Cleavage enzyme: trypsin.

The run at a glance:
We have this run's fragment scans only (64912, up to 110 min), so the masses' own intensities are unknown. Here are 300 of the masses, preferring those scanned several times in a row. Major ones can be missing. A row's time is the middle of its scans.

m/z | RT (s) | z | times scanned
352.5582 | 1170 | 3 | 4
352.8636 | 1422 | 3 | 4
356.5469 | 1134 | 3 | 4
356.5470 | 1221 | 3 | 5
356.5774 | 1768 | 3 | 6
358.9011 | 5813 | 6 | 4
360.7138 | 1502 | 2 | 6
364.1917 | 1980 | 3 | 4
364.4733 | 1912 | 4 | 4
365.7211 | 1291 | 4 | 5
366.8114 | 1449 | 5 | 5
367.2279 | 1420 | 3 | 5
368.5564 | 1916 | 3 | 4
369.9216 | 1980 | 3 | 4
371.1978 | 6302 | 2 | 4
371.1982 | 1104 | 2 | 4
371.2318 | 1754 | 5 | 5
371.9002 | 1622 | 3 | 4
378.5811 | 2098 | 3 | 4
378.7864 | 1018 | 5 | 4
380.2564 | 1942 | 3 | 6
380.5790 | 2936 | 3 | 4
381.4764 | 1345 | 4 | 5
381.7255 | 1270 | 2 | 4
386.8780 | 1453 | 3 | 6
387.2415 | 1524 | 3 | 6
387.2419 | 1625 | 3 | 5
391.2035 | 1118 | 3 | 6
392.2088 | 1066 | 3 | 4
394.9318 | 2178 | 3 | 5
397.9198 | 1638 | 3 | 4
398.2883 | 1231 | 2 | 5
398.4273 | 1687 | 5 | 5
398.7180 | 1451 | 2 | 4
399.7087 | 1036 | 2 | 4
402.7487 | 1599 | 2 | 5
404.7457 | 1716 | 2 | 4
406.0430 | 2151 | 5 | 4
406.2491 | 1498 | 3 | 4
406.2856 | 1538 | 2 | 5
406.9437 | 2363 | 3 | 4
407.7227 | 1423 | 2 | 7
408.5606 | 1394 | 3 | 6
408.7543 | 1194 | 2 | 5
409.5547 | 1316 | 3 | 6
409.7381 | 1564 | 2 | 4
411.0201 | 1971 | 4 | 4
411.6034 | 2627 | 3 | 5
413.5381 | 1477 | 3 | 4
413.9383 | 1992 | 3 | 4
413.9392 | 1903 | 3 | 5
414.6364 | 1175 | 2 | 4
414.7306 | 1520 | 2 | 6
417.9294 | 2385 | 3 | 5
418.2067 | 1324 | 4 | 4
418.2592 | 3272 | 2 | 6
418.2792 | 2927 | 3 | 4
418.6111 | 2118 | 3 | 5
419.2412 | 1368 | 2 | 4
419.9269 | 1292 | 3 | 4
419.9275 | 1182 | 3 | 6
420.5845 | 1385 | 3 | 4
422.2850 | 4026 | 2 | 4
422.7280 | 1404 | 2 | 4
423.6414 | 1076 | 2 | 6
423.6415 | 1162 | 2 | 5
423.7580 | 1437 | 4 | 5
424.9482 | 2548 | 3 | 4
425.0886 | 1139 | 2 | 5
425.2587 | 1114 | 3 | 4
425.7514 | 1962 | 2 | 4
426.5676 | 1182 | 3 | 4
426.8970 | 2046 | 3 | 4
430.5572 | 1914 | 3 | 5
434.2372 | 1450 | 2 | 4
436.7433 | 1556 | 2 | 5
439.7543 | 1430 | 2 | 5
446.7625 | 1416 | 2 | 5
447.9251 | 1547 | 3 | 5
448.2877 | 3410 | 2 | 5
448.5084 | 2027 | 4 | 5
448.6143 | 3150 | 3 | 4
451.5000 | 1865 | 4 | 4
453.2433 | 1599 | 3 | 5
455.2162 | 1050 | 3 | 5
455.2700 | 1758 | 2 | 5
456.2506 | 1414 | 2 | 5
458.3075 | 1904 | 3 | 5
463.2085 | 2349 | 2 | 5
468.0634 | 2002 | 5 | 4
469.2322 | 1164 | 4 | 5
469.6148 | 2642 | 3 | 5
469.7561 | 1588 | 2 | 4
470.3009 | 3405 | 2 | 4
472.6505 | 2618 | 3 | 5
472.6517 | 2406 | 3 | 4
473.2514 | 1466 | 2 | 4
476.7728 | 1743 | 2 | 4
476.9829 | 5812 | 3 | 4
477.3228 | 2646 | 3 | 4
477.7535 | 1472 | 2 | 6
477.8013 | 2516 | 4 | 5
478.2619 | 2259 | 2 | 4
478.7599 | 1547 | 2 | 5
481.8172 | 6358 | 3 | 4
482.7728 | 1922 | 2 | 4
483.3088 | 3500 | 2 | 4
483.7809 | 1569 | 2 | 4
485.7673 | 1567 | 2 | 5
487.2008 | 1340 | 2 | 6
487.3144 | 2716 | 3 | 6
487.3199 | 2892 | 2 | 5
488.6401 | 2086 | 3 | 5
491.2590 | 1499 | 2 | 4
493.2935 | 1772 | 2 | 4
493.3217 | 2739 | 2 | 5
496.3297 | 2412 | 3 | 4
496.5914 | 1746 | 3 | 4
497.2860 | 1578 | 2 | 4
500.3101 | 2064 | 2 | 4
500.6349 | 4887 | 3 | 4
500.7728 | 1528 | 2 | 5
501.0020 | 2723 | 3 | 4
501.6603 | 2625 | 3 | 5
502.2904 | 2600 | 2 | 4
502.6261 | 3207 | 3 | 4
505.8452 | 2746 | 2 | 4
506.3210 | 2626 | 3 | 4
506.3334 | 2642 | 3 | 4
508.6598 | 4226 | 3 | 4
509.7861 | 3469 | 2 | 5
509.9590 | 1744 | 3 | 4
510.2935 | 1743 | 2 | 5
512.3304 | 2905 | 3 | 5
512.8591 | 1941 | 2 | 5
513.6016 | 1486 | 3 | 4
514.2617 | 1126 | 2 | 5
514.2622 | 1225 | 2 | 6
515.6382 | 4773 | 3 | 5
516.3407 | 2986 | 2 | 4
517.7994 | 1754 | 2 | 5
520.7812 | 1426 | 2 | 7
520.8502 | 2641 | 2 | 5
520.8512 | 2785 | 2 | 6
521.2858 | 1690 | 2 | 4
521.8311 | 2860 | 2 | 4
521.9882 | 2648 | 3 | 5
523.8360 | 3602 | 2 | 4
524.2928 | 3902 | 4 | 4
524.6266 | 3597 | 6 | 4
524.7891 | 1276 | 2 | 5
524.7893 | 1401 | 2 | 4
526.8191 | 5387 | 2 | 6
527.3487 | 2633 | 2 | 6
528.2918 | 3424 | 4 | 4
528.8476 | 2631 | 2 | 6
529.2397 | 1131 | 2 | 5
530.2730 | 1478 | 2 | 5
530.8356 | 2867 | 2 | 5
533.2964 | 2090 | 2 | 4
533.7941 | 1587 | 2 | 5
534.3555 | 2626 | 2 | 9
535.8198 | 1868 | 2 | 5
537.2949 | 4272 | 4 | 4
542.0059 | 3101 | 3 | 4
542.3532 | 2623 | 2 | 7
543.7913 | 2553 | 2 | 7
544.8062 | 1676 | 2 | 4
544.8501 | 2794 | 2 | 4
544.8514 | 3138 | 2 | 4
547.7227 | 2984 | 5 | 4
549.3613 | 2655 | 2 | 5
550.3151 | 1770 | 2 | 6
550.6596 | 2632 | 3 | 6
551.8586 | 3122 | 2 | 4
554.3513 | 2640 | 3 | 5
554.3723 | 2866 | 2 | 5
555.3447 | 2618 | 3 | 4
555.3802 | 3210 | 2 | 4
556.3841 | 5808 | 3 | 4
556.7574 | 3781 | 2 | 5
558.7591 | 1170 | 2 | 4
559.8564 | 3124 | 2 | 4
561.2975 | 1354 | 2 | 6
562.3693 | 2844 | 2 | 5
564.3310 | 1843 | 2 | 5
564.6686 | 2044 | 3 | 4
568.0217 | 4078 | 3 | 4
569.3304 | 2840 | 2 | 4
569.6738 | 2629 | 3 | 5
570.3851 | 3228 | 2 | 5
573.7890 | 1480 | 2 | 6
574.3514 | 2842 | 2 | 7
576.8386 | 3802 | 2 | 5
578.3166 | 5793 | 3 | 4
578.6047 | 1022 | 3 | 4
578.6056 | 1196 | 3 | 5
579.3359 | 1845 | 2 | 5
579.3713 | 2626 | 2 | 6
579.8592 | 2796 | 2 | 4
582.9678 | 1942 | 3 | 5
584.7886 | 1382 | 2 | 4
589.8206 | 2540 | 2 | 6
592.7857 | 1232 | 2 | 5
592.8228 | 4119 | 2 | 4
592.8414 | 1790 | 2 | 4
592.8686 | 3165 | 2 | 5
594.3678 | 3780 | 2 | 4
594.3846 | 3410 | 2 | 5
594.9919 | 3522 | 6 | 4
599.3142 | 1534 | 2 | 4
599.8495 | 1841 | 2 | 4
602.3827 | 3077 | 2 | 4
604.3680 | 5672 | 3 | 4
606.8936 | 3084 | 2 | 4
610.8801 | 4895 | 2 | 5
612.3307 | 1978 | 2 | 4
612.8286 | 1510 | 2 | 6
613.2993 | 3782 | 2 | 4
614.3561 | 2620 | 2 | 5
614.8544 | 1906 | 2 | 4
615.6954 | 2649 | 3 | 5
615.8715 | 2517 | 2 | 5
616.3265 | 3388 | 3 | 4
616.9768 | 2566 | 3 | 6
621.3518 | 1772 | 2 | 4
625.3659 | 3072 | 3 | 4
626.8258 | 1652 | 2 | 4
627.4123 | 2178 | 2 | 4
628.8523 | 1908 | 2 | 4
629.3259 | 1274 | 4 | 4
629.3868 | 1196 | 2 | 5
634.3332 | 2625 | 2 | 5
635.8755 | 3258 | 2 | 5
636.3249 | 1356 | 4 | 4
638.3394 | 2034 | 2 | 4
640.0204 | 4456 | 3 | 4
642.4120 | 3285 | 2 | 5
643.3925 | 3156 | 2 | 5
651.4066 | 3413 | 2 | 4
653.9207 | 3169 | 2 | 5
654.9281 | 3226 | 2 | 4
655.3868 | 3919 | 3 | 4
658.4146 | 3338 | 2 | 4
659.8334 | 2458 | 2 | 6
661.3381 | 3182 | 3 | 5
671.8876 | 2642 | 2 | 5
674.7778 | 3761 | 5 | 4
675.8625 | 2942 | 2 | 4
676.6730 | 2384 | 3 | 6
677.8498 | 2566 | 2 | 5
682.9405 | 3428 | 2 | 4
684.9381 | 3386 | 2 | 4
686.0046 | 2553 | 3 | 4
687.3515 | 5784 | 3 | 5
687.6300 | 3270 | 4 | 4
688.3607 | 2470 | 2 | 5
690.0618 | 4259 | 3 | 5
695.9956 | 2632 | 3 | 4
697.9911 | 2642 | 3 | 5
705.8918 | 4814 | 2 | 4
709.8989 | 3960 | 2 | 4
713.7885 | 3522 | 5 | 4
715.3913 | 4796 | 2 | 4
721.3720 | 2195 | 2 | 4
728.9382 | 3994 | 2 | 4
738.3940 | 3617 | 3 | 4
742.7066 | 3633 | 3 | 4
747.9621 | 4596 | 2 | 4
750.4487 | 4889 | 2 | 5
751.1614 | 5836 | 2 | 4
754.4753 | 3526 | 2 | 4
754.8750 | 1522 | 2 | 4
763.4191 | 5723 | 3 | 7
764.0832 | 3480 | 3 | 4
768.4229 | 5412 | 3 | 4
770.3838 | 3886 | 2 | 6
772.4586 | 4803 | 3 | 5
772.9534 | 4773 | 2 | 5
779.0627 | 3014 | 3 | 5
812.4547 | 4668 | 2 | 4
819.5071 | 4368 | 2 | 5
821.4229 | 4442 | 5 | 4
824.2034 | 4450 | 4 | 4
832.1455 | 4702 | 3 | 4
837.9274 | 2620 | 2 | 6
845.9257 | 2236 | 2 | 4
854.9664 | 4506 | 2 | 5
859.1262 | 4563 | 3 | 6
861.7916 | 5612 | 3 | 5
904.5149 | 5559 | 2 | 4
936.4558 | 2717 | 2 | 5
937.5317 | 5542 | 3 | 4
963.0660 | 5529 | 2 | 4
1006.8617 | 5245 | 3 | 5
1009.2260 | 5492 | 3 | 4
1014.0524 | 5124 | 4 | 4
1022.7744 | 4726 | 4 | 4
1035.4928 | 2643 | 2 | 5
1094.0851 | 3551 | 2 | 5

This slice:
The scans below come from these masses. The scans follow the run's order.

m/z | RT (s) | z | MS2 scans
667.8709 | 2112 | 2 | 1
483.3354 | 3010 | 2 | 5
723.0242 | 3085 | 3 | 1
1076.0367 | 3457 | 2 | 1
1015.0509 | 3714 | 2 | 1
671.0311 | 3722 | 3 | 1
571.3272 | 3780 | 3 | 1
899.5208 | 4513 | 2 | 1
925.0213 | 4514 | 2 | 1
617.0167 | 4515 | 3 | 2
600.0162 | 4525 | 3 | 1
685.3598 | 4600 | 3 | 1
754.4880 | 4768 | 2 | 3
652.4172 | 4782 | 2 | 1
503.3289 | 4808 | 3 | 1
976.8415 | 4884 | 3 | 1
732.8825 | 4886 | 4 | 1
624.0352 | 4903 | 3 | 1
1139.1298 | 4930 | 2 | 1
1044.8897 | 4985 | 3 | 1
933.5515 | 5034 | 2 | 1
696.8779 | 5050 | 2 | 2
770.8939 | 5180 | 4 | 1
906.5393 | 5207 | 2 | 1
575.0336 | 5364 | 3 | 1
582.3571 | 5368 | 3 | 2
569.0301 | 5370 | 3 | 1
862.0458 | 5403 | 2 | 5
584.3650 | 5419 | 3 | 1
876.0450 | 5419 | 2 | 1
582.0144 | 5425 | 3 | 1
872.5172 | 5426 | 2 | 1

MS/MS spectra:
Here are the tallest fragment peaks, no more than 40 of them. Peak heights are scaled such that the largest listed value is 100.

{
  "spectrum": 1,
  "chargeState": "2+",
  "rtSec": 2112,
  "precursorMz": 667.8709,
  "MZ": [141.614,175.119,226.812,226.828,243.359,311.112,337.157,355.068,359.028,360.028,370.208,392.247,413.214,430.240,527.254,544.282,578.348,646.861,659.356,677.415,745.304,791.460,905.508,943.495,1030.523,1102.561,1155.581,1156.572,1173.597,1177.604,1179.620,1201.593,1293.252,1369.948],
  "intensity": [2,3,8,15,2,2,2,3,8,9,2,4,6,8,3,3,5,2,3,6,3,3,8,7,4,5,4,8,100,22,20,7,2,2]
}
Assigned peaks: {"b6": 905.508, "y4": 430.240, "y9": 943.495, "y4-17": 413.214, "b4": 677.415, "b3": 578.348, "b1": 392.247, "b5": 791.460, "y1": 175.119, "y5": 544.282, "precursor-17^2": 659.356, "y5-17": 527.254}
Top candidate: (tmtpro)-SSVVNNPTGR [0.99]

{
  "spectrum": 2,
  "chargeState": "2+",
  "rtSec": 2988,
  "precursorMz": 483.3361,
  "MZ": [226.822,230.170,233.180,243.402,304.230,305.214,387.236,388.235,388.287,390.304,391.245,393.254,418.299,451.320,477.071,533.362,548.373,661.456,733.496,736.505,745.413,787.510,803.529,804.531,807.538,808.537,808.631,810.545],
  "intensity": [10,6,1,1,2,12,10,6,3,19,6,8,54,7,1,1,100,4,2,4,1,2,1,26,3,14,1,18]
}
Assigned peaks: no ion series assigned
Top candidate: none found

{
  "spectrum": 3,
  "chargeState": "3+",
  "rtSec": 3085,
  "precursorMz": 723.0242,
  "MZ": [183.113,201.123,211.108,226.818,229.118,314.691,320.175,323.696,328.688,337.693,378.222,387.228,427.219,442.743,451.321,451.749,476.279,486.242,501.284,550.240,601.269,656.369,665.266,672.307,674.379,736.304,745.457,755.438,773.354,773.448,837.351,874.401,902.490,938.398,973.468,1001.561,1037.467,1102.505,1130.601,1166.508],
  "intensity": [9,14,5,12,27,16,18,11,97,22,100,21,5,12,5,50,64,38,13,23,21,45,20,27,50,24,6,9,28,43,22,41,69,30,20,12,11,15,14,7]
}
Assigned peaks: {"b6": 902.490, "b2": 476.279, "b4": 674.379, "b4-18": 656.369, "b5": 773.448, "y9-64": 874.401, "y5-64": 486.242, "y9": 938.398, "y8-64": 773.354, "y7-64": 672.307, "internal-VE": 229.118, "y7": 736.304, "y5": 550.240, "y8": 837.351, "y6-64": 601.269, "y6": 665.266, "y10-64": 973.468, "y11-64": 1102.505, "b8": 1130.601, "internal-TV": 201.123, "b7": 1001.561, "y10": 1037.467, "internal-TV-18": 183.113, "b5-18": 755.438, "y11": 1166.508, "a5": 745.457, "internal-VE-18": 211.108, "internal-PTVE": 427.219}
Top candidate: (tmtpro)-GNPTVEVEVTTADGNM(ox)GR [0.99]

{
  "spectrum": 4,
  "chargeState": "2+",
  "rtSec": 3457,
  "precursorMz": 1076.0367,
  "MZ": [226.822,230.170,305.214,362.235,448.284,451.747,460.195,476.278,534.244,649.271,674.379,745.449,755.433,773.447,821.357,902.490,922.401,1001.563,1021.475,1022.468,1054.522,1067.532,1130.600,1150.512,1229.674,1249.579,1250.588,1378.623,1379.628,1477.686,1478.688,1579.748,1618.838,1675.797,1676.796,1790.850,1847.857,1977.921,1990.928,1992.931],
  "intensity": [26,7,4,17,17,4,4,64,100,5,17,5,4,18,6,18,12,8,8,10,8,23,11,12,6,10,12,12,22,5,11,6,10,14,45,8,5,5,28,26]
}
Compared with scan 3, the neutral mass is about 15.99 Da lighter. The peaks in common include that scan's b2, b4, b5, b6, b7 and b8. Moved by the same mass: that scan's y5 to 534.244, y6 to 649.271, y8 to 821.357, y9 to 922.401, y10 to 1021.475.
Assigned peaks: {"y5": 534.244, "b2": 476.278, "precursor-17^2": 1067.532, "b6": 902.490, "b5": 773.447, "b1": 362.235, "b4": 674.379, "a2": 448.284, "y16": 1675.797, "y12 M+1": 1250.588, "y13": 1378.623, "y9": 922.401, "y11": 1150.512, "b8": 1130.600, "y12": 1249.579, "b7": 1001.563, "y10": 1021.475, "y8": 821.357, "b9": 1229.674, "y6": 649.271, "y14": 1477.686, "a5": 745.449, "tag ion": 305.214, "b5-18": 755.433, "y4-17": 460.195}
Top candidate: (tmtpro)-GNPTVEVEVTTADGNMGR [0.99]

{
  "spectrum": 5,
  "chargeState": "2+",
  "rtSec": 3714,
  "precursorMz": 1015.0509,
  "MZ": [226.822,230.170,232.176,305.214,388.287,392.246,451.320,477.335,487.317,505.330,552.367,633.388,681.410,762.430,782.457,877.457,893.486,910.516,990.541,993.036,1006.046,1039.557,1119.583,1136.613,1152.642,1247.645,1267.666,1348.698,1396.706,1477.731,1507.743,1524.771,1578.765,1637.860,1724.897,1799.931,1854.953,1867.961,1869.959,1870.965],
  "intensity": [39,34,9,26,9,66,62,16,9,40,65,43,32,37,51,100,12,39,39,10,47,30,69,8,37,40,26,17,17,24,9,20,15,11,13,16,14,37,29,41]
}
Assigned peaks: {"b5": 877.457, "b7": 1119.583, "b1": 392.246, "y2": 552.367, "y1": 451.320, "y4": 782.457, "precursor-18^2": 1006.046, "b3": 633.388, "b8": 1247.645, "b2": 505.330, "b6": 990.541, "y5": 910.516, "b4": 762.430, "y7": 1152.642, "y3": 681.410, "y6": 1039.557, "tag ion": 305.214, "y8": 1267.666, "b10": 1477.731, "y10": 1524.771, "y9": 1396.706, "b9": 1348.698, "a2": 477.335, "y5-17": 893.486, "y11": 1637.860, "y10-17": 1507.743, "b2-18": 487.317}
Top candidate: (tmtpro)-SIQEDLEQTETK(tmtpro) [0.99]

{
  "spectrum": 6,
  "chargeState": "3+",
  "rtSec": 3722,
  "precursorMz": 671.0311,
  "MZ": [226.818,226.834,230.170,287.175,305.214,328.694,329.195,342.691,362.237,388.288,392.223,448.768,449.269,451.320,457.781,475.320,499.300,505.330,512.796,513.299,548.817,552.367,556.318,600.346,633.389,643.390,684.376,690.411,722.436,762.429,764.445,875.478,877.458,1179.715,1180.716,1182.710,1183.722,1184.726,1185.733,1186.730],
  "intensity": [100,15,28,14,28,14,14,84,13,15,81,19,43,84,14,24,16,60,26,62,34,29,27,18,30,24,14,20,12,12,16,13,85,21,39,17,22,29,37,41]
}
Compared with scan 5, this peptide measures about 18.02 Da lighter. Shared peaks include that scan's b2, b3, b4, b5, y1 and y2. Shifted by that mass: scan 5's y4 to 764.445.
Assigned peaks: {"b5": 877.458, "y1": 451.320, "b2": 505.330, "b3": 633.389, "y2": 552.367, "tag ion": 305.214, "y4": 764.445, "y5-17": 875.478, "b4": 762.429}
Top candidate: (tmtpro)-SIQEDLEQT(-h2o)ETK(tmtpro) [0.55]; (tmtpro)-SIQEDLEQTE(-h2o)TK(tmtpro) [0.30]
These differ only in where the modification sits.

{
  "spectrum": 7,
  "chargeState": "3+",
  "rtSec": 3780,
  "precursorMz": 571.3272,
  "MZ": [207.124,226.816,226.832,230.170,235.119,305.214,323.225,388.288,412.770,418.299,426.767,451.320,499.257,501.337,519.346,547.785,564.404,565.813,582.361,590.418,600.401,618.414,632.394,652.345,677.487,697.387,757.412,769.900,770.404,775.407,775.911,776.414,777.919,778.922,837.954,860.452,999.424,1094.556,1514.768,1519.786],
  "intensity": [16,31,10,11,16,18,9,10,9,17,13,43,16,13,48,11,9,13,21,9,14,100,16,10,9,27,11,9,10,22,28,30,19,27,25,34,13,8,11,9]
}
Assigned peaks: {"b3": 618.414, "b2": 519.346, "y1": 451.320, "y4": 860.452, "y3": 697.387, "y2": 582.361, "tag ion": 305.214, "b1": 418.299, "internal-PH": 235.119, "internal-PH-28": 207.124, "y5^2": 499.257, "b3-18": 600.401, "b5^2": 426.767, "b7^2": 565.813, "b2-18": 501.337, "y6^2": 547.785, "a3": 590.418, "y6": 1094.556}
Top candidate: (tmtpro)-LTVPHYDMK(tmtpro) [0.99]

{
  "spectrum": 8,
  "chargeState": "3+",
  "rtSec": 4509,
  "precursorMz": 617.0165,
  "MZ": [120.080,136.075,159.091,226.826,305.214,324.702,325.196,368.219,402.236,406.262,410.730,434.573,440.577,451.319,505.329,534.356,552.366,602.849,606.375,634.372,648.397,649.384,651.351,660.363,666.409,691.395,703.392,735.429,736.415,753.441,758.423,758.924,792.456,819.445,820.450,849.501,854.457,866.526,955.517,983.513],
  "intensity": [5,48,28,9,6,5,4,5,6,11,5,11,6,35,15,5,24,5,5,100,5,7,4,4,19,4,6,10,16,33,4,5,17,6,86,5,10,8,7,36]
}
Assigned peaks: {"b3": 634.372, "b4": 820.450, "immonium Y": 136.075, "b5": 983.513, "y1": 451.319, "y4": 753.441, "immonium W": 159.091, "y2": 552.366, "y3": 666.409, "a4": 792.456, "y4-17": 736.415, "b2": 505.329, "b1": 406.262, "y4-18": 735.429, "y5": 866.526, "y3-17": 649.384, "a5": 955.517, "tag ion": 305.214, "a3": 606.375, "y3-18^2": 324.702, "y5-17": 849.501, "y3-18": 648.397, "y2-18": 534.356, "y4-18^2": 368.219, "y3-17^2": 325.196}
Top candidate: (tmtpro)-TVEWYLSNTK(tmtpro) [0.99]

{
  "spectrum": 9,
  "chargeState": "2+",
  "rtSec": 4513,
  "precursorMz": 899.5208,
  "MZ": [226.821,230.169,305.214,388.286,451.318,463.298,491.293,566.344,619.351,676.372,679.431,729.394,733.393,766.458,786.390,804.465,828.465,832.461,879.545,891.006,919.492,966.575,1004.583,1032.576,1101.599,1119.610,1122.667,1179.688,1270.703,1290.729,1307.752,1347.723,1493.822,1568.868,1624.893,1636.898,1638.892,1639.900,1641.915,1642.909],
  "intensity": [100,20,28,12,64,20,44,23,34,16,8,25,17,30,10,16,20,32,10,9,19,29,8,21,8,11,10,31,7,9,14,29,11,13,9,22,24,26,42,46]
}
Assigned peaks: {"y1": 451.318, "b1": 491.293, "b2": 619.351, "b5": 832.461, "y9": 1179.688, "y4": 766.458, "b10": 1347.723, "y6": 966.575, "tag ion": 305.214, "y2": 566.344, "b7": 1032.576, "a1": 463.298, "b6": 919.492, "b4": 733.393, "a5": 804.465, "b3": 676.372, "y10": 1307.752, "b8": 1119.610, "y5": 879.545, "y8": 1122.667, "y10-17": 1290.729, "precursor-17^2": 891.006, "y3": 679.431, "a7": 1004.583, "b8-18": 1101.599}
Top candidate: (tmtpro)-WQGGVSLSLDK(tmtpro) [0.99]

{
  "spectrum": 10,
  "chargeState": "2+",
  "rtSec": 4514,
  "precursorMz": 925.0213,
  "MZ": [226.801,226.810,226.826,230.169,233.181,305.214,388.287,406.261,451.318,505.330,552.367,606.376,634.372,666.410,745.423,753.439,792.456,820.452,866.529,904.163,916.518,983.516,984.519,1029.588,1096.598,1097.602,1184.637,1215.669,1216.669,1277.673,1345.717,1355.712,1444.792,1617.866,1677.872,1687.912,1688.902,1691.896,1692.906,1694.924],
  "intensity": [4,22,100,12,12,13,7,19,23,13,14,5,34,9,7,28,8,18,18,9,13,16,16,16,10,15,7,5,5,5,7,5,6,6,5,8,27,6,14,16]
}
Same neutral mass as scan 8, in a different charge state and at about the same time. Shared peaks include scan 8's b3, b4, b5, y1, y2, y3, y4 and y5.
Assigned peaks: {"b3": 634.372, "y4": 753.439, "y1": 451.318, "b1": 406.261, "b4": 820.452, "y5": 866.529, "b5 M+1": 984.519, "b5": 983.516, "y6": 1029.588, "y2": 552.367, "tag ion": 305.214, "b2": 505.330, "b6": 1096.598, "y3": 666.410, "a4": 792.456, "y7 M+1": 1216.669, "y7": 1215.669, "a3": 606.376}
Top candidate: (tmtpro)-TVEWYLSNTK(tmtpro) [0.99]

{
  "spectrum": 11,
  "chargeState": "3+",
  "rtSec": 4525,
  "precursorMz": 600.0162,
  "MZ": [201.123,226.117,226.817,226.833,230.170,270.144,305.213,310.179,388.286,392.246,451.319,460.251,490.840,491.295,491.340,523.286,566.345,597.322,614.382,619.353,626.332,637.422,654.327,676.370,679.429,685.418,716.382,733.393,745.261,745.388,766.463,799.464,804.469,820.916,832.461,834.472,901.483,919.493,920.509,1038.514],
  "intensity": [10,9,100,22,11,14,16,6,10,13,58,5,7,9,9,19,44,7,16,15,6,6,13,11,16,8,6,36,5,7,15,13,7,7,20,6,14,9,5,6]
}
The same neutral mass as scan 9, in a different charge state and at about the same time. Recurring here: that scan's b3, b4, b5, b6, y1, y2, y3 and y4.
Assigned peaks: {"y1": 451.319, "y2": 566.345, "b4": 733.393, "b5": 832.461, "y3": 679.429, "tag ion": 305.213, "y4": 766.463, "b2": 619.353, "b6-18": 901.483, "b3": 676.370, "internal-SL": 201.123, "b6": 919.493, "b1": 491.295, "a5": 804.469}
Top candidate: (tmtpro)-WQGGVSLSLDK(tmtpro) [0.99]

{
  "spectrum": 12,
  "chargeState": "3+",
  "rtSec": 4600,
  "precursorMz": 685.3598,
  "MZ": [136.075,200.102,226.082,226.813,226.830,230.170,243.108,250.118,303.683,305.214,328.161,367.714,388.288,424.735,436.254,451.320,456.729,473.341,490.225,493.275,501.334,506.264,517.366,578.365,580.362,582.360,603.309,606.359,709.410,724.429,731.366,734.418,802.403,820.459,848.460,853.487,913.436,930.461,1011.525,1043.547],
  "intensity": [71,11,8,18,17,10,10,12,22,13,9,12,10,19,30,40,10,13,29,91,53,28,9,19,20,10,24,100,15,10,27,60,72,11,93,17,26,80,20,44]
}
Assigned peaks: {"b3": 606.359, "b5": 848.460, "b2": 493.275, "y8": 930.461, "y7": 802.403, "immonium Y": 136.075, "b4": 734.418, "y9": 1043.547, "b1": 436.254, "y4": 490.225, "y6": 731.366, "y8-17": 913.436, "y5": 603.309, "b6": 1011.525, "a3": 578.365, "tag ion": 305.214, "internal-QA": 200.102, "y8-18^2": 456.729, "internal-QN": 243.108, "internal-QAQ": 328.161}
Top candidate: (tmtpro)-MGLQNYLQAQIREEG [0.99]

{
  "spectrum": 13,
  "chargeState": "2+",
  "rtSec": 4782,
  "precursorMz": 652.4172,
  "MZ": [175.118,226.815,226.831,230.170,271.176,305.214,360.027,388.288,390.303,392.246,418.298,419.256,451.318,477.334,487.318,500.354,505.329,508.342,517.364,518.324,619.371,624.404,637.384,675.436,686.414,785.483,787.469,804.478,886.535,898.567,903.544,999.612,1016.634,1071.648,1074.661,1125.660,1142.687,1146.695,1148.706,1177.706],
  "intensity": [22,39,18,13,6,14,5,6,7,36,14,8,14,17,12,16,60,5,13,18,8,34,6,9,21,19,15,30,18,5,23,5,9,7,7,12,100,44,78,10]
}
Assigned peaks: {"b5": 804.478, "b6": 903.544, "y1": 175.118, "y8": 886.535, "y4": 500.354, "y7": 787.469, "b1": 418.298, "tag ion": 305.214, "b2": 517.364, "b7": 1016.634, "b4": 675.436, "a1": 390.303, "y2-17": 271.176}
Top candidate: (tmtpro)-LVSAEVLLR [0.99]

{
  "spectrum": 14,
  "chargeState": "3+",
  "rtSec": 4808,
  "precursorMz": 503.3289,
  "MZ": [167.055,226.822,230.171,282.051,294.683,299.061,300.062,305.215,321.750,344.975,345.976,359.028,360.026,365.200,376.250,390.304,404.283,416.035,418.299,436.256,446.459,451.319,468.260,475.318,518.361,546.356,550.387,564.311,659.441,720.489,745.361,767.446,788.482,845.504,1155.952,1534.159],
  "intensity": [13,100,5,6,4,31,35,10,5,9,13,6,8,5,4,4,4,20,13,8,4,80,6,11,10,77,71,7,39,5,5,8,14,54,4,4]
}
Assigned peaks: {"y1": 451.319, "b3": 546.356, "y2": 550.387, "b6": 845.504, "b4": 659.441, "b5": 788.482, "b1": 418.299, "b2": 475.318, "tag ion": 305.215, "a3": 518.361, "y4": 720.489, "a1": 390.304}
Top candidate: (tmtpro)-LGAIEGIVK(tmtpro) [0.99]

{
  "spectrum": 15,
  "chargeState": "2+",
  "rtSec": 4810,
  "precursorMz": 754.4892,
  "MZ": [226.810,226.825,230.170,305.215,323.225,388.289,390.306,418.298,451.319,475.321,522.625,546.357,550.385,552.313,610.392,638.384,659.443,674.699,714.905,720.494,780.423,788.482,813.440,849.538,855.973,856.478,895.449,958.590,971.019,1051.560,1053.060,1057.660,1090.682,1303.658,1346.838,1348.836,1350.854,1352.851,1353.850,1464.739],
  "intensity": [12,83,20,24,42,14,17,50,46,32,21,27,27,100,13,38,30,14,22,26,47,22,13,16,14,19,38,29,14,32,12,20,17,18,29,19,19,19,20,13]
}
The same neutral mass as scan 14, in a different charge state and at about the same time. Recurring here: that scan's b1, b2, b3, b4, b5, y1, y2 and y4.
Assigned peaks: {"b1": 418.298, "y1": 451.319, "b2": 475.321, "b4": 659.443, "b7": 958.590, "y2": 550.385, "b3": 546.357, "y4": 720.494, "tag ion": 305.215, "b5": 788.482, "b8": 1057.660, "y8": 1090.682, "a1": 390.306, "y5": 849.538}
Top candidate: (tmtpro)-LGAIEGIVK(tmtpro) [0.99]

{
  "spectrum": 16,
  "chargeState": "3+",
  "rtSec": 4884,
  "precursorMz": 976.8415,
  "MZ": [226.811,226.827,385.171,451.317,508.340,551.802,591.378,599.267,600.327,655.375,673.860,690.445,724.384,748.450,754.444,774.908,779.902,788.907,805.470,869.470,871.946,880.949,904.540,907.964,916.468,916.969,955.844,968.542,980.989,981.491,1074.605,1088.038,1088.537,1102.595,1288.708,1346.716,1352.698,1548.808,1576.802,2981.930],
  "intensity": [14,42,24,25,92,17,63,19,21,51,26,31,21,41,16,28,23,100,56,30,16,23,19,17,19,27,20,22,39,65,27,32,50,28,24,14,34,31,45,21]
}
Assigned peaks: {"b10^2": 788.907, "y2": 508.340, "b14^2 M+1": 981.491, "y3-64": 591.378, "y5-64": 805.470, "y3": 655.375, "b16^2 M+1": 1088.537, "b10": 1576.802, "b14^2": 980.989, "y10": 1352.698, "b16^2": 1088.038, "y4-64": 690.445, "a10": 1548.808, "y5": 869.470, "b6": 1102.595, "b13^2 M+1": 916.969, "a6": 1074.605, "b8^2": 673.860, "y1": 451.317, "y10-64": 1288.708, "internal-EPSA": 385.171, "b12^2": 880.949, "b10-18^2": 779.902, "y6": 968.542, "b7^2": 600.327, "b9^2": 724.384, "y6-64": 904.540, "internal-PSAEVD": 599.267, "b13^2": 916.468, "b13-17^2": 907.964, "b6^2": 551.802, "b12-18^2": 871.946, "y4": 754.444, "b8": 1346.716}
Top candidate: (tmtpro)-FRPSYFPFTEPSAEVDVM(ox)GK(tmtpro) [0.99]

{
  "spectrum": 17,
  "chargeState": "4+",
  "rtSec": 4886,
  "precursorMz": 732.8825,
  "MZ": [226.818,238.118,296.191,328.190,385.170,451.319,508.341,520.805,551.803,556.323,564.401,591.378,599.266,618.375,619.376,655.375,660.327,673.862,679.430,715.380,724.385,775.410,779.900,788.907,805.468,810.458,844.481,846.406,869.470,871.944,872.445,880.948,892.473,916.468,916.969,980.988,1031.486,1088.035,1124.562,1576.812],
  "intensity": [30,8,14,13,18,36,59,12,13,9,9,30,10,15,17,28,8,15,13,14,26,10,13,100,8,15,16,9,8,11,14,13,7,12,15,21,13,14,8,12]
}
Same neutral mass as scan 16, at another charge and at about the same time. Recurring here: that scan's b12^2, b13^2, b14^2, b16^2, y1, y2, y3 and y5.
Assigned peaks: {"b10^2": 788.907, "y2": 508.341, "y1": 451.319, "y3-64": 591.378, "y3": 655.375, "b9^2": 724.385, "b14^2": 980.988, "internal-EPSA": 385.170, "b8^2": 673.862, "b13^2 M+1": 916.969, "y3-64^2": 296.191, "b16^2": 1088.035, "b9-18^2": 715.380, "b12-18^2 M+1": 872.445, "b12^2": 880.948, "b6^2": 551.803, "y3^2": 328.190, "b10-18^2": 779.900, "b13^2": 916.468, "b10": 1576.812, "b12-18^2": 871.944, "internal-PSAEVD": 599.266, "y5-64": 805.468, "y5": 869.470}
Top candidate: (tmtpro)-FRPSYFPFTEPSAEVDVM(ox)GK(tmtpro) [0.99]
Probable co-eluting peptide: (tmtpro)-VDVISM(ox)SLGGAWSTPAER (3+), giving b3 618.375, y6 660.327, y7 846.406, y10 1031.486

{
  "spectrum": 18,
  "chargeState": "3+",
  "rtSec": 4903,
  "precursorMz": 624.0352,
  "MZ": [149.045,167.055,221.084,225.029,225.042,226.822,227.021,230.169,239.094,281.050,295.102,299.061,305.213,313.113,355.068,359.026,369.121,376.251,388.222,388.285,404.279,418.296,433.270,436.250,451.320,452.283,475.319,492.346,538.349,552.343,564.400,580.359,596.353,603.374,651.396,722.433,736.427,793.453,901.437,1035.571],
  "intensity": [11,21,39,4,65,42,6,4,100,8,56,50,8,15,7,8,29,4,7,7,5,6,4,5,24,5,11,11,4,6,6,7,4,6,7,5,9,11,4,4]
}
Assigned peaks: {"y1": 451.320, "b4": 793.453, "b2": 475.319, "tag ion": 305.213, "y2": 580.359, "y3": 651.396, "b1": 418.296, "y4": 722.433, "b6": 1035.571}
Top candidate: (tmtpro)-IGW(kyn)QLELAAEK(tmtpro) [0.40]

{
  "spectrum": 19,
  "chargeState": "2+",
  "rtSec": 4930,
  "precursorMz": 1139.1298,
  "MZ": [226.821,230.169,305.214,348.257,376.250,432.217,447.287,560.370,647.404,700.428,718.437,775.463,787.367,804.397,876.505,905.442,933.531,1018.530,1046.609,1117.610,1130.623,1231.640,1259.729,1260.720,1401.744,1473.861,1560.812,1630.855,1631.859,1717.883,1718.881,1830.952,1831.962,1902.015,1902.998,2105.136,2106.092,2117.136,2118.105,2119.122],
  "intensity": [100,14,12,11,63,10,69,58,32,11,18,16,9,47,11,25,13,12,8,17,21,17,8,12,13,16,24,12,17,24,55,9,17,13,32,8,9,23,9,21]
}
Assigned peaks: {"b2": 447.287, "b1": 376.250, "b3": 560.370, "y7": 804.397, "b4": 647.404, "y8": 905.442, "y17": 1717.883, "precursor-17^2": 1130.623, "b5": 718.437, "y11": 1231.640, "y10": 1117.610, "y18 M+1": 1831.962, "y16 M+1": 1631.859, "b13": 1473.861, "b6": 775.463, "b8": 933.531, "y19": 1902.015, "y13": 1401.744, "tag ion": 305.214, "y9": 1018.530, "y16": 1630.855, "a1": 348.257, "b5-18": 700.428, "b7": 876.505, "y4": 432.217, "y18": 1830.952, "y7-17": 787.367, "b11": 1259.729, "b9": 1046.609}
Top candidate: (tmtpro)-AAISAGTGINVLTPFQGAER [0.99]

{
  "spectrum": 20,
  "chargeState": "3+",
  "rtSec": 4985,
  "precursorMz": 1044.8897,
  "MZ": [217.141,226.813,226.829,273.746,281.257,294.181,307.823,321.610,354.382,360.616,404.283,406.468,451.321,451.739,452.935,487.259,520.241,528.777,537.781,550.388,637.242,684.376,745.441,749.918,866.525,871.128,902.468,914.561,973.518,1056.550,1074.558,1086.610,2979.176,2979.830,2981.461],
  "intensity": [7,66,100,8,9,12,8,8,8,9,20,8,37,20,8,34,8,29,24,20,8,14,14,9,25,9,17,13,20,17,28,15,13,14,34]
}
Assigned peaks: {"y1": 451.321, "b6^2": 487.259, "b7-18^2": 528.777, "b7": 1074.558, "y5": 866.525, "b7^2": 537.781, "y2": 550.388, "b6": 973.518, "b5^2": 451.739, "b5": 902.468, "b7-18": 1056.550, "y7": 1086.610, "b10-18^2": 684.376, "b11^2": 749.918}
Top candidate: (tmtpro)-THLMDATPLTLGQEFSGYSTQVK(tmtpro) [0.90]

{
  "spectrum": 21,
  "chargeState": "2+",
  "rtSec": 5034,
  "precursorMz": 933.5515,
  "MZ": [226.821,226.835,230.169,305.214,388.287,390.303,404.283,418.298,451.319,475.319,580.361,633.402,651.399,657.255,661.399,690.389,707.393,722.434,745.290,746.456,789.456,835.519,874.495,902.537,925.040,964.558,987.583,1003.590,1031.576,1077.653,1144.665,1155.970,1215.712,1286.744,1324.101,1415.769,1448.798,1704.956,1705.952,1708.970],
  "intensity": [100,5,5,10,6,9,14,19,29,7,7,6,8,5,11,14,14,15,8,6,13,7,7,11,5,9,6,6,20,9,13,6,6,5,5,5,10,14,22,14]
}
Assigned peaks: {"y1": 451.319, "b6": 1031.576, "b1": 418.298, "y4": 722.434, "b4": 789.456, "b7": 1144.665, "b3": 661.399, "b5": 902.537, "y10": 1448.798, "tag ion": 305.214, "a1": 390.303, "y7": 1077.653, "y6": 964.558, "y3": 651.399, "b2": 475.319, "y2": 580.361, "y5": 835.519, "a3": 633.402, "b8": 1215.712, "a6": 1003.590, "b9": 1286.744, "precursor-17^2": 925.040, "b10": 1415.769}
Top candidate: (tmtpro)-IGWQLELAAEK(tmtpro) [0.99]

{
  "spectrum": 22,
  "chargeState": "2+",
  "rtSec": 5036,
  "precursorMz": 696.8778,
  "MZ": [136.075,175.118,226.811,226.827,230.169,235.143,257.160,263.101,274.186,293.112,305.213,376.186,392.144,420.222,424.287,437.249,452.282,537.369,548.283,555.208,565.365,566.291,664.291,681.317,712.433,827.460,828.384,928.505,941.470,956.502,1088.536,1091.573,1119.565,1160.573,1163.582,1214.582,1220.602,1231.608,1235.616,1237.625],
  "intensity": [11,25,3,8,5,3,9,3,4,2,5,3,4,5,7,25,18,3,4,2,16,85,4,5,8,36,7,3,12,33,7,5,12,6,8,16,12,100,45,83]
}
Assigned peaks: {"y4": 566.291, "b4": 827.460, "b5": 956.502, "y3": 437.249, "y1": 175.118, "b1": 452.282, "b2": 565.365, "b6": 1119.565, "y7": 941.470, "immonium Y": 136.075, "y2-17": 257.160, "b3": 712.433, "a1": 424.287, "y6": 828.384, "a6": 1091.573, "y5": 681.317, "tag ion": 305.213, "y3-17": 420.222, "internal-FDE": 392.144, "y4-18": 548.283, "y2": 274.186, "y5-17": 664.291, "a5": 928.505, "internal-LFD": 376.186, "a2": 537.369, "internal-FD": 263.101, "internal-EY": 293.112, "internal-FDEY": 555.208}
Top candidate: (tmtpro)-FLFDEYVR [0.99]

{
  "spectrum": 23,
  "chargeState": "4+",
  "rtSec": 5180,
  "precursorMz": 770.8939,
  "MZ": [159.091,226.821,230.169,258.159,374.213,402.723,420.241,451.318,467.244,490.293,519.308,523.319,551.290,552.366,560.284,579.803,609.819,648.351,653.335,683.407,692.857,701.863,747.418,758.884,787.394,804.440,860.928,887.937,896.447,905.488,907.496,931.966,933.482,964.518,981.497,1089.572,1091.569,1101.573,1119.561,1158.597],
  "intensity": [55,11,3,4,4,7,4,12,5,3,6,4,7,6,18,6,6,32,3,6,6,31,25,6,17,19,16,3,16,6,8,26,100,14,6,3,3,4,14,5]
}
Assigned peaks: {"b6": 933.482, "immonium W": 159.091, "b3": 648.351, "y10^2": 701.863, "y15^2": 931.966, "b4": 747.418, "b5": 804.440, "y12^2": 787.394, "y13^2": 860.928, "y14^2": 896.447, "y6": 964.518, "b7": 1119.561, "y1": 451.318, "y5": 907.496, "y7^2": 551.290, "y16^2": 981.497, "y3": 683.407, "y10-18^2": 692.857, "a6": 905.488, "y2": 552.366, "y8^2": 579.803, "b2": 519.308, "y11^2": 758.884, "y8": 1158.597, "y7": 1101.573, "b1": 420.241, "y14-17^2": 887.937, "a7": 1091.569, "y9^2": 653.335}
Top candidate: (tmtpro)-DVEVGEWVAAFGNPFGHGHSMTK(tmtpro) [0.99]

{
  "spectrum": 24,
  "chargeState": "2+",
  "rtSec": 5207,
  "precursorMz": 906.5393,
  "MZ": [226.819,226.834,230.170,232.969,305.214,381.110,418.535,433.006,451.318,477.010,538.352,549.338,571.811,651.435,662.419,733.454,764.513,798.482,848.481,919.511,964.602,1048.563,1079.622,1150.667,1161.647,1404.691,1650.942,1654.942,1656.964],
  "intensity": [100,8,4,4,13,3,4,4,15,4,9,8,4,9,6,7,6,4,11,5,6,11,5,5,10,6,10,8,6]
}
Assigned peaks: {"y1": 451.318, "tag ion": 305.214, "b5": 848.481, "b7": 1048.563, "b8": 1161.647, "y3": 651.435, "y2": 538.352, "b2": 549.338, "b4": 733.454, "y4": 764.513, "b3": 662.419, "y6": 964.602, "y8": 1150.667, "b6": 919.511, "y7": 1079.622}
Top candidate: (tmtpro)-PFLADAELLSK(tmtpro) [0.99]

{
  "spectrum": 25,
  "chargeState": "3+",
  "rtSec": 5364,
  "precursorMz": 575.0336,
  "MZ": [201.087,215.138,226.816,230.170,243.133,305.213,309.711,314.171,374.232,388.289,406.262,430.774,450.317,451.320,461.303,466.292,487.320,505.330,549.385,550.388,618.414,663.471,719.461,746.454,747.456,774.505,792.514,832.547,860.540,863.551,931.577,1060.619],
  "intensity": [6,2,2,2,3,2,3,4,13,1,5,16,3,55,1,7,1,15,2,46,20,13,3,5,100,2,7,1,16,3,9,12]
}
Assigned peaks: {"b4": 747.456, "y1": 451.320, "y2": 550.388, "b3": 618.414, "b5": 860.540, "b2": 505.330, "y3": 663.471, "b7": 1060.619, "b6": 931.577, "y4": 792.514, "internal-AE": 201.087, "b1": 406.262, "internal-EIA": 314.171, "y5": 863.551, "a4": 719.461, "internal-LE": 243.133, "internal-LE-28": 215.138, "tag ion": 305.213, "y4-18": 774.505, "a5": 832.547, "b2-18": 487.320}
Top candidate: (tmtpro)-TVLEIAELVK(tmtpro) [0.99]

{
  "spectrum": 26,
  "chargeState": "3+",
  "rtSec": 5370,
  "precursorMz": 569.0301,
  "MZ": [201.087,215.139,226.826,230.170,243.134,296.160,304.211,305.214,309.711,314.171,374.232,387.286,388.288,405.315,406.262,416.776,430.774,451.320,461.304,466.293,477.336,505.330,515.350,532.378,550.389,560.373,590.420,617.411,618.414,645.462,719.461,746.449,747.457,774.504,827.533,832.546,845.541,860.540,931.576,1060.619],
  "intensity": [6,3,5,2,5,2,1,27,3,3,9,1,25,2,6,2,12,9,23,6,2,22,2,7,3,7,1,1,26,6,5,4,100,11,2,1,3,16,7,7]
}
Assigned peaks: no ion series assigned
Top candidate: no confident match

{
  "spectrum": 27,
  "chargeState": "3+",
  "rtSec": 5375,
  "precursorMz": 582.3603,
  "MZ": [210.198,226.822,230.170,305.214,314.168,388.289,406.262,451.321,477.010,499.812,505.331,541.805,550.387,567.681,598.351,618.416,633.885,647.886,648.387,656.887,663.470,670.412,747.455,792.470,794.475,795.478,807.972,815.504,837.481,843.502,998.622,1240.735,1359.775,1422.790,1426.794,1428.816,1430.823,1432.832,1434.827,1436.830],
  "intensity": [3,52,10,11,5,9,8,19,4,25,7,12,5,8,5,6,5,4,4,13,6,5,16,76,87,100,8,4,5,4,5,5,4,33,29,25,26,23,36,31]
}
Assigned peaks: {"y6^2": 499.812, "y1": 451.321, "b4": 747.455, "tag ion": 305.214, "b1": 406.262, "b2": 505.331, "b3": 618.416, "y3": 663.470, "y9^2": 670.412, "y2": 550.387, "y8": 1240.735, "y6": 998.622}
Top candidate: (tmtpro)-TVLEIAELVK(tmtpro), carrying a sodium ion in place of a proton (+21.982 Da) at an undetermined site [0.40]

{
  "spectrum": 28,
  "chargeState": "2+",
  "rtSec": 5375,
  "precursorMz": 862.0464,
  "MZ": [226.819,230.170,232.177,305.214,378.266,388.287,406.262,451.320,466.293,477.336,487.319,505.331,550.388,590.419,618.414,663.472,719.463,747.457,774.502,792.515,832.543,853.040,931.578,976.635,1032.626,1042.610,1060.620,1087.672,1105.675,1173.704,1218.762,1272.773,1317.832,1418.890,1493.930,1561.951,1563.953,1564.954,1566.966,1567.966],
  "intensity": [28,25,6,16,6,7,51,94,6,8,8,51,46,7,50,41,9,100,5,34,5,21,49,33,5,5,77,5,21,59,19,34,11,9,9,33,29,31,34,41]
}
Same neutral mass as scan 25, at another charge and at about the same time. Recurring here: that scan's b3, b4, b6, b7, y1, y2, y3 and y4.
Assigned peaks: {"b4": 747.457, "y1": 451.320, "b7": 1060.620, "b8": 1173.704, "b2": 505.331, "b1": 406.262, "b3": 618.414, "b6": 931.578, "y2": 550.388, "y3": 663.472, "y4": 792.515, "b9": 1272.773, "y6": 976.635, "precursor-18^2": 853.040, "y7": 1105.675, "y8": 1218.762, "tag ion": 305.214, "y9": 1317.832, "a4": 719.463, "a2": 477.336, "b2-18": 487.319, "a3": 590.419, "a1": 378.266, "y7-18": 1087.672, "a7": 1032.626, "b7-18": 1042.610, "y4-18": 774.502}
Top candidate: (tmtpro)-TVLEIAELVK(tmtpro) [0.99]

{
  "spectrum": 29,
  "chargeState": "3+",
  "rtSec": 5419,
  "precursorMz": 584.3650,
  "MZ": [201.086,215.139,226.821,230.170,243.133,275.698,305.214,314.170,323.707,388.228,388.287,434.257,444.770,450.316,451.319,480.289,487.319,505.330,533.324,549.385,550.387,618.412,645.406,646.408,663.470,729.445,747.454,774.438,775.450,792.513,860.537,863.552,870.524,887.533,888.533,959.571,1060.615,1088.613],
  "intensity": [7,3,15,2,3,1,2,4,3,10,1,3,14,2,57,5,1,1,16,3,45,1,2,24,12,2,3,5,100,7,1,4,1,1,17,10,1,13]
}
Compared with scan 25, this peptide measures about 27.99 Da heavier. Recurring here: scan 25's y1, y2, y3, y4 and y5. Shifted by that mass: scan 25's b1 to 434.257, b2 to 533.324, b3 to 646.408, b4 to 775.450, b5 to 888.533.
Assigned peaks: {"b4": 775.450, "y1": 451.319, "y2": 550.387, "b3": 646.408, "b5": 888.533, "b2": 533.324, "b7": 1088.613, "y3": 663.470, "b6": 959.571, "y4": 792.513, "internal-AE": 201.086, "internal-EIA": 314.170, "y5": 863.552, "a4": 747.454, "internal-LE-28": 215.139, "internal-LE": 243.133, "b1": 434.257, "tag ion": 305.214, "a5": 860.537, "a7": 1060.615, "a3": 618.412, "a2": 505.330, "y2^2": 275.698, "b5-18": 870.524}
Top candidate: (tmtpro)-T(fo)VLEIAELVK(tmtpro) [0.90]

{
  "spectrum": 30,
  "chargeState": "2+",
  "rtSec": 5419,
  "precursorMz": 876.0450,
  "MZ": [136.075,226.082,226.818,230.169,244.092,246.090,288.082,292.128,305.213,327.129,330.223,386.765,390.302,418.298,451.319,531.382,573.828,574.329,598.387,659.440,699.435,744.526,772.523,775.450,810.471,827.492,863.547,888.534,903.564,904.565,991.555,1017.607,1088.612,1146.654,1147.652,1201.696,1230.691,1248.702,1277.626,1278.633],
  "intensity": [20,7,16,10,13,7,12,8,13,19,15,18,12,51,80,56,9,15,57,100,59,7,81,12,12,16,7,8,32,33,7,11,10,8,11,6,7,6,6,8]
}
Assigned peaks: {"y1": 451.319, "tag ion": 305.213, "b4": 775.450, "b7": 1088.612, "b5": 888.534, "y5": 863.547, "b8": 1201.696}
Top candidate: (tmtpro)-T(fo)VLEIAELVK(tmtpro) [0.35]

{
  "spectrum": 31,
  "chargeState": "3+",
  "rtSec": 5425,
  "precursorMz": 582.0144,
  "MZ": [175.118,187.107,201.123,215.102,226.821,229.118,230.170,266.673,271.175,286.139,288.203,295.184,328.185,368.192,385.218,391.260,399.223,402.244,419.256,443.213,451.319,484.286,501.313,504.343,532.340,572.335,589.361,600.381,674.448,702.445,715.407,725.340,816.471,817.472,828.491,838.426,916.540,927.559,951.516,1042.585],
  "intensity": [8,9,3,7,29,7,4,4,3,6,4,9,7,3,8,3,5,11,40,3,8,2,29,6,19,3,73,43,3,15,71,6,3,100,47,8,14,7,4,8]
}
Assigned peaks: {"b5": 817.472, "b3": 589.361, "y6": 715.407, "y7": 828.491, "y5": 600.381, "b1": 419.256, "y4": 501.313, "b2": 532.340, "b4": 702.445, "b6": 916.540, "y3": 402.244, "internal-DV-28": 187.107, "y9": 1042.585, "y1": 175.118, "y3-17": 385.218, "internal-LD": 229.118, "internal-LDV": 328.185, "y8": 927.559, "internal-DV": 215.102, "internal-GLD": 286.139, "a2": 504.343, "internal-LGLD": 399.223, "y2": 288.203, "b3-17": 572.335, "y2-17": 271.175, "a1": 391.260, "internal-DVLD": 443.213, "a4": 674.448, "internal-LD-28": 201.123, "y4-17": 484.286}
Top candidate: (tmtpro)-NLGLDVLDVVNLR [0.99]

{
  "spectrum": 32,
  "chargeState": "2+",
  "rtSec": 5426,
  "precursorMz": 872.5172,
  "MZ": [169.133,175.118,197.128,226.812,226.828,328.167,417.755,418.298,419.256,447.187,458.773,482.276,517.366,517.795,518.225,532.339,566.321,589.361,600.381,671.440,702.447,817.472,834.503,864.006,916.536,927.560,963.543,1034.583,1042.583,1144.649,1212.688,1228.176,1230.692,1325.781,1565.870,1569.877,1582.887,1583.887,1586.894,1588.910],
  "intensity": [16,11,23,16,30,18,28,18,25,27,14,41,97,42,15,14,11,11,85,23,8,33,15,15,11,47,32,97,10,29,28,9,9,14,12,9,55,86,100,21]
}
Same neutral mass as scan 31, at another charge and at about the same time. Recurring here: that scan's b3, b4, b5, b6, y1, y5, y8 and y9.
Assigned peaks: {"y5": 600.381, "y8": 927.560, "b5": 817.472, "b8": 1144.649, "y11": 1212.688, "b1": 419.256, "precursor-17^2": 864.006, "y12": 1325.781, "b2": 532.339, "b6": 916.536, "b3": 589.361, "y1": 175.118, "y9": 1042.583, "b4": 702.447}
Top candidate: (tmtpro)-NLGLDVLDVVNLR [0.99]

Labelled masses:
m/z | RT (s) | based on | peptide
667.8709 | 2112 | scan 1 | (tmtpro)-SSVVNNPTGR
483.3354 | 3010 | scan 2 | unknown
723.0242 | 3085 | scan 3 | (tmtpro)-GNPTVEVEVTTADGNM(ox)GR
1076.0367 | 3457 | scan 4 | (tmtpro)-GNPTVEVEVTTADGNMGR
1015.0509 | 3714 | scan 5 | (tmtpro)-SIQEDLEQTETK(tmtpro)
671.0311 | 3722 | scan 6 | (tmtpro)-SIQEDLEQT(-h2o)ETK(tmtpro) (site uncertain)
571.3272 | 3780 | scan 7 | (tmtpro)-LTVPHYDMK(tmtpro)
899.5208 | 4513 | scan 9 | (tmtpro)-WQGGVSLSLDK(tmtpro)
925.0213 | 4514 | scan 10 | (tmtpro)-TVEWYLSNTK(tmtpro)
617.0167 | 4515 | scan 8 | (tmtpro)-TVEWYLSNTK(tmtpro)
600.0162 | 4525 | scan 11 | (tmtpro)-WQGGVSLSLDK(tmtpro)
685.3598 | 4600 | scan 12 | (tmtpro)-MGLQNYLQAQIREEG
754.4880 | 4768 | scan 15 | (tmtpro)-LGAIEGIVK(tmtpro)
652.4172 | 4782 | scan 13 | (tmtpro)-LVSAEVLLR
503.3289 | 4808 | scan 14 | (tmtpro)-LGAIEGIVK(tmtpro)
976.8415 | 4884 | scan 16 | (tmtpro)-FRPSYFPFTEPSAEVDVM(ox)GK(tmtpro)
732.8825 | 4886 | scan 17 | (tmtpro)-FRPSYFPFTEPSAEVDVM(ox)GK(tmtpro)
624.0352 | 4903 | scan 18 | (tmtpro)-IGW(kyn)QLELAAEK(tmtpro) (only a guess)
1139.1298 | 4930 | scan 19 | (tmtpro)-AAISAGTGINVLTPFQGAER
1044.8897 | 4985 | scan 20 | (tmtpro)-THLMDATPLTLGQEFSGYSTQVK(tmtpro)
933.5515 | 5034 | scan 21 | (tmtpro)-IGWQLELAAEK(tmtpro)
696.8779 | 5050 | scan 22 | (tmtpro)-FLFDEYVR
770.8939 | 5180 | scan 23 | (tmtpro)-DVEVGEWVAAFGNPFGHGHSMTK(tmtpro)
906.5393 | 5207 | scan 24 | (tmtpro)-PFLADAELLSK(tmtpro)
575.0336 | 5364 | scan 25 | (tmtpro)-TVLEIAELVK(tmtpro)
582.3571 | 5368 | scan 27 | (tmtpro)-TVLEIAELVK(tmtpro) + a sodium ion in place of a proton (+21.982 Da) (site open) (only a guess)
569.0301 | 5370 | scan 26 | unknown
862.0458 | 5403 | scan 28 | (tmtpro)-TVLEIAELVK(tmtpro)
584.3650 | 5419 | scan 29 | (tmtpro)-T(fo)VLEIAELVK(tmtpro)
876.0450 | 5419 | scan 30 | (tmtpro)-T(fo)VLEIAELVK(tmtpro) (only a guess)
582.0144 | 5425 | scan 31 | (tmtpro)-NLGLDVLDVVNLR
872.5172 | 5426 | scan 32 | (tmtpro)-NLGLDVLDVVNLR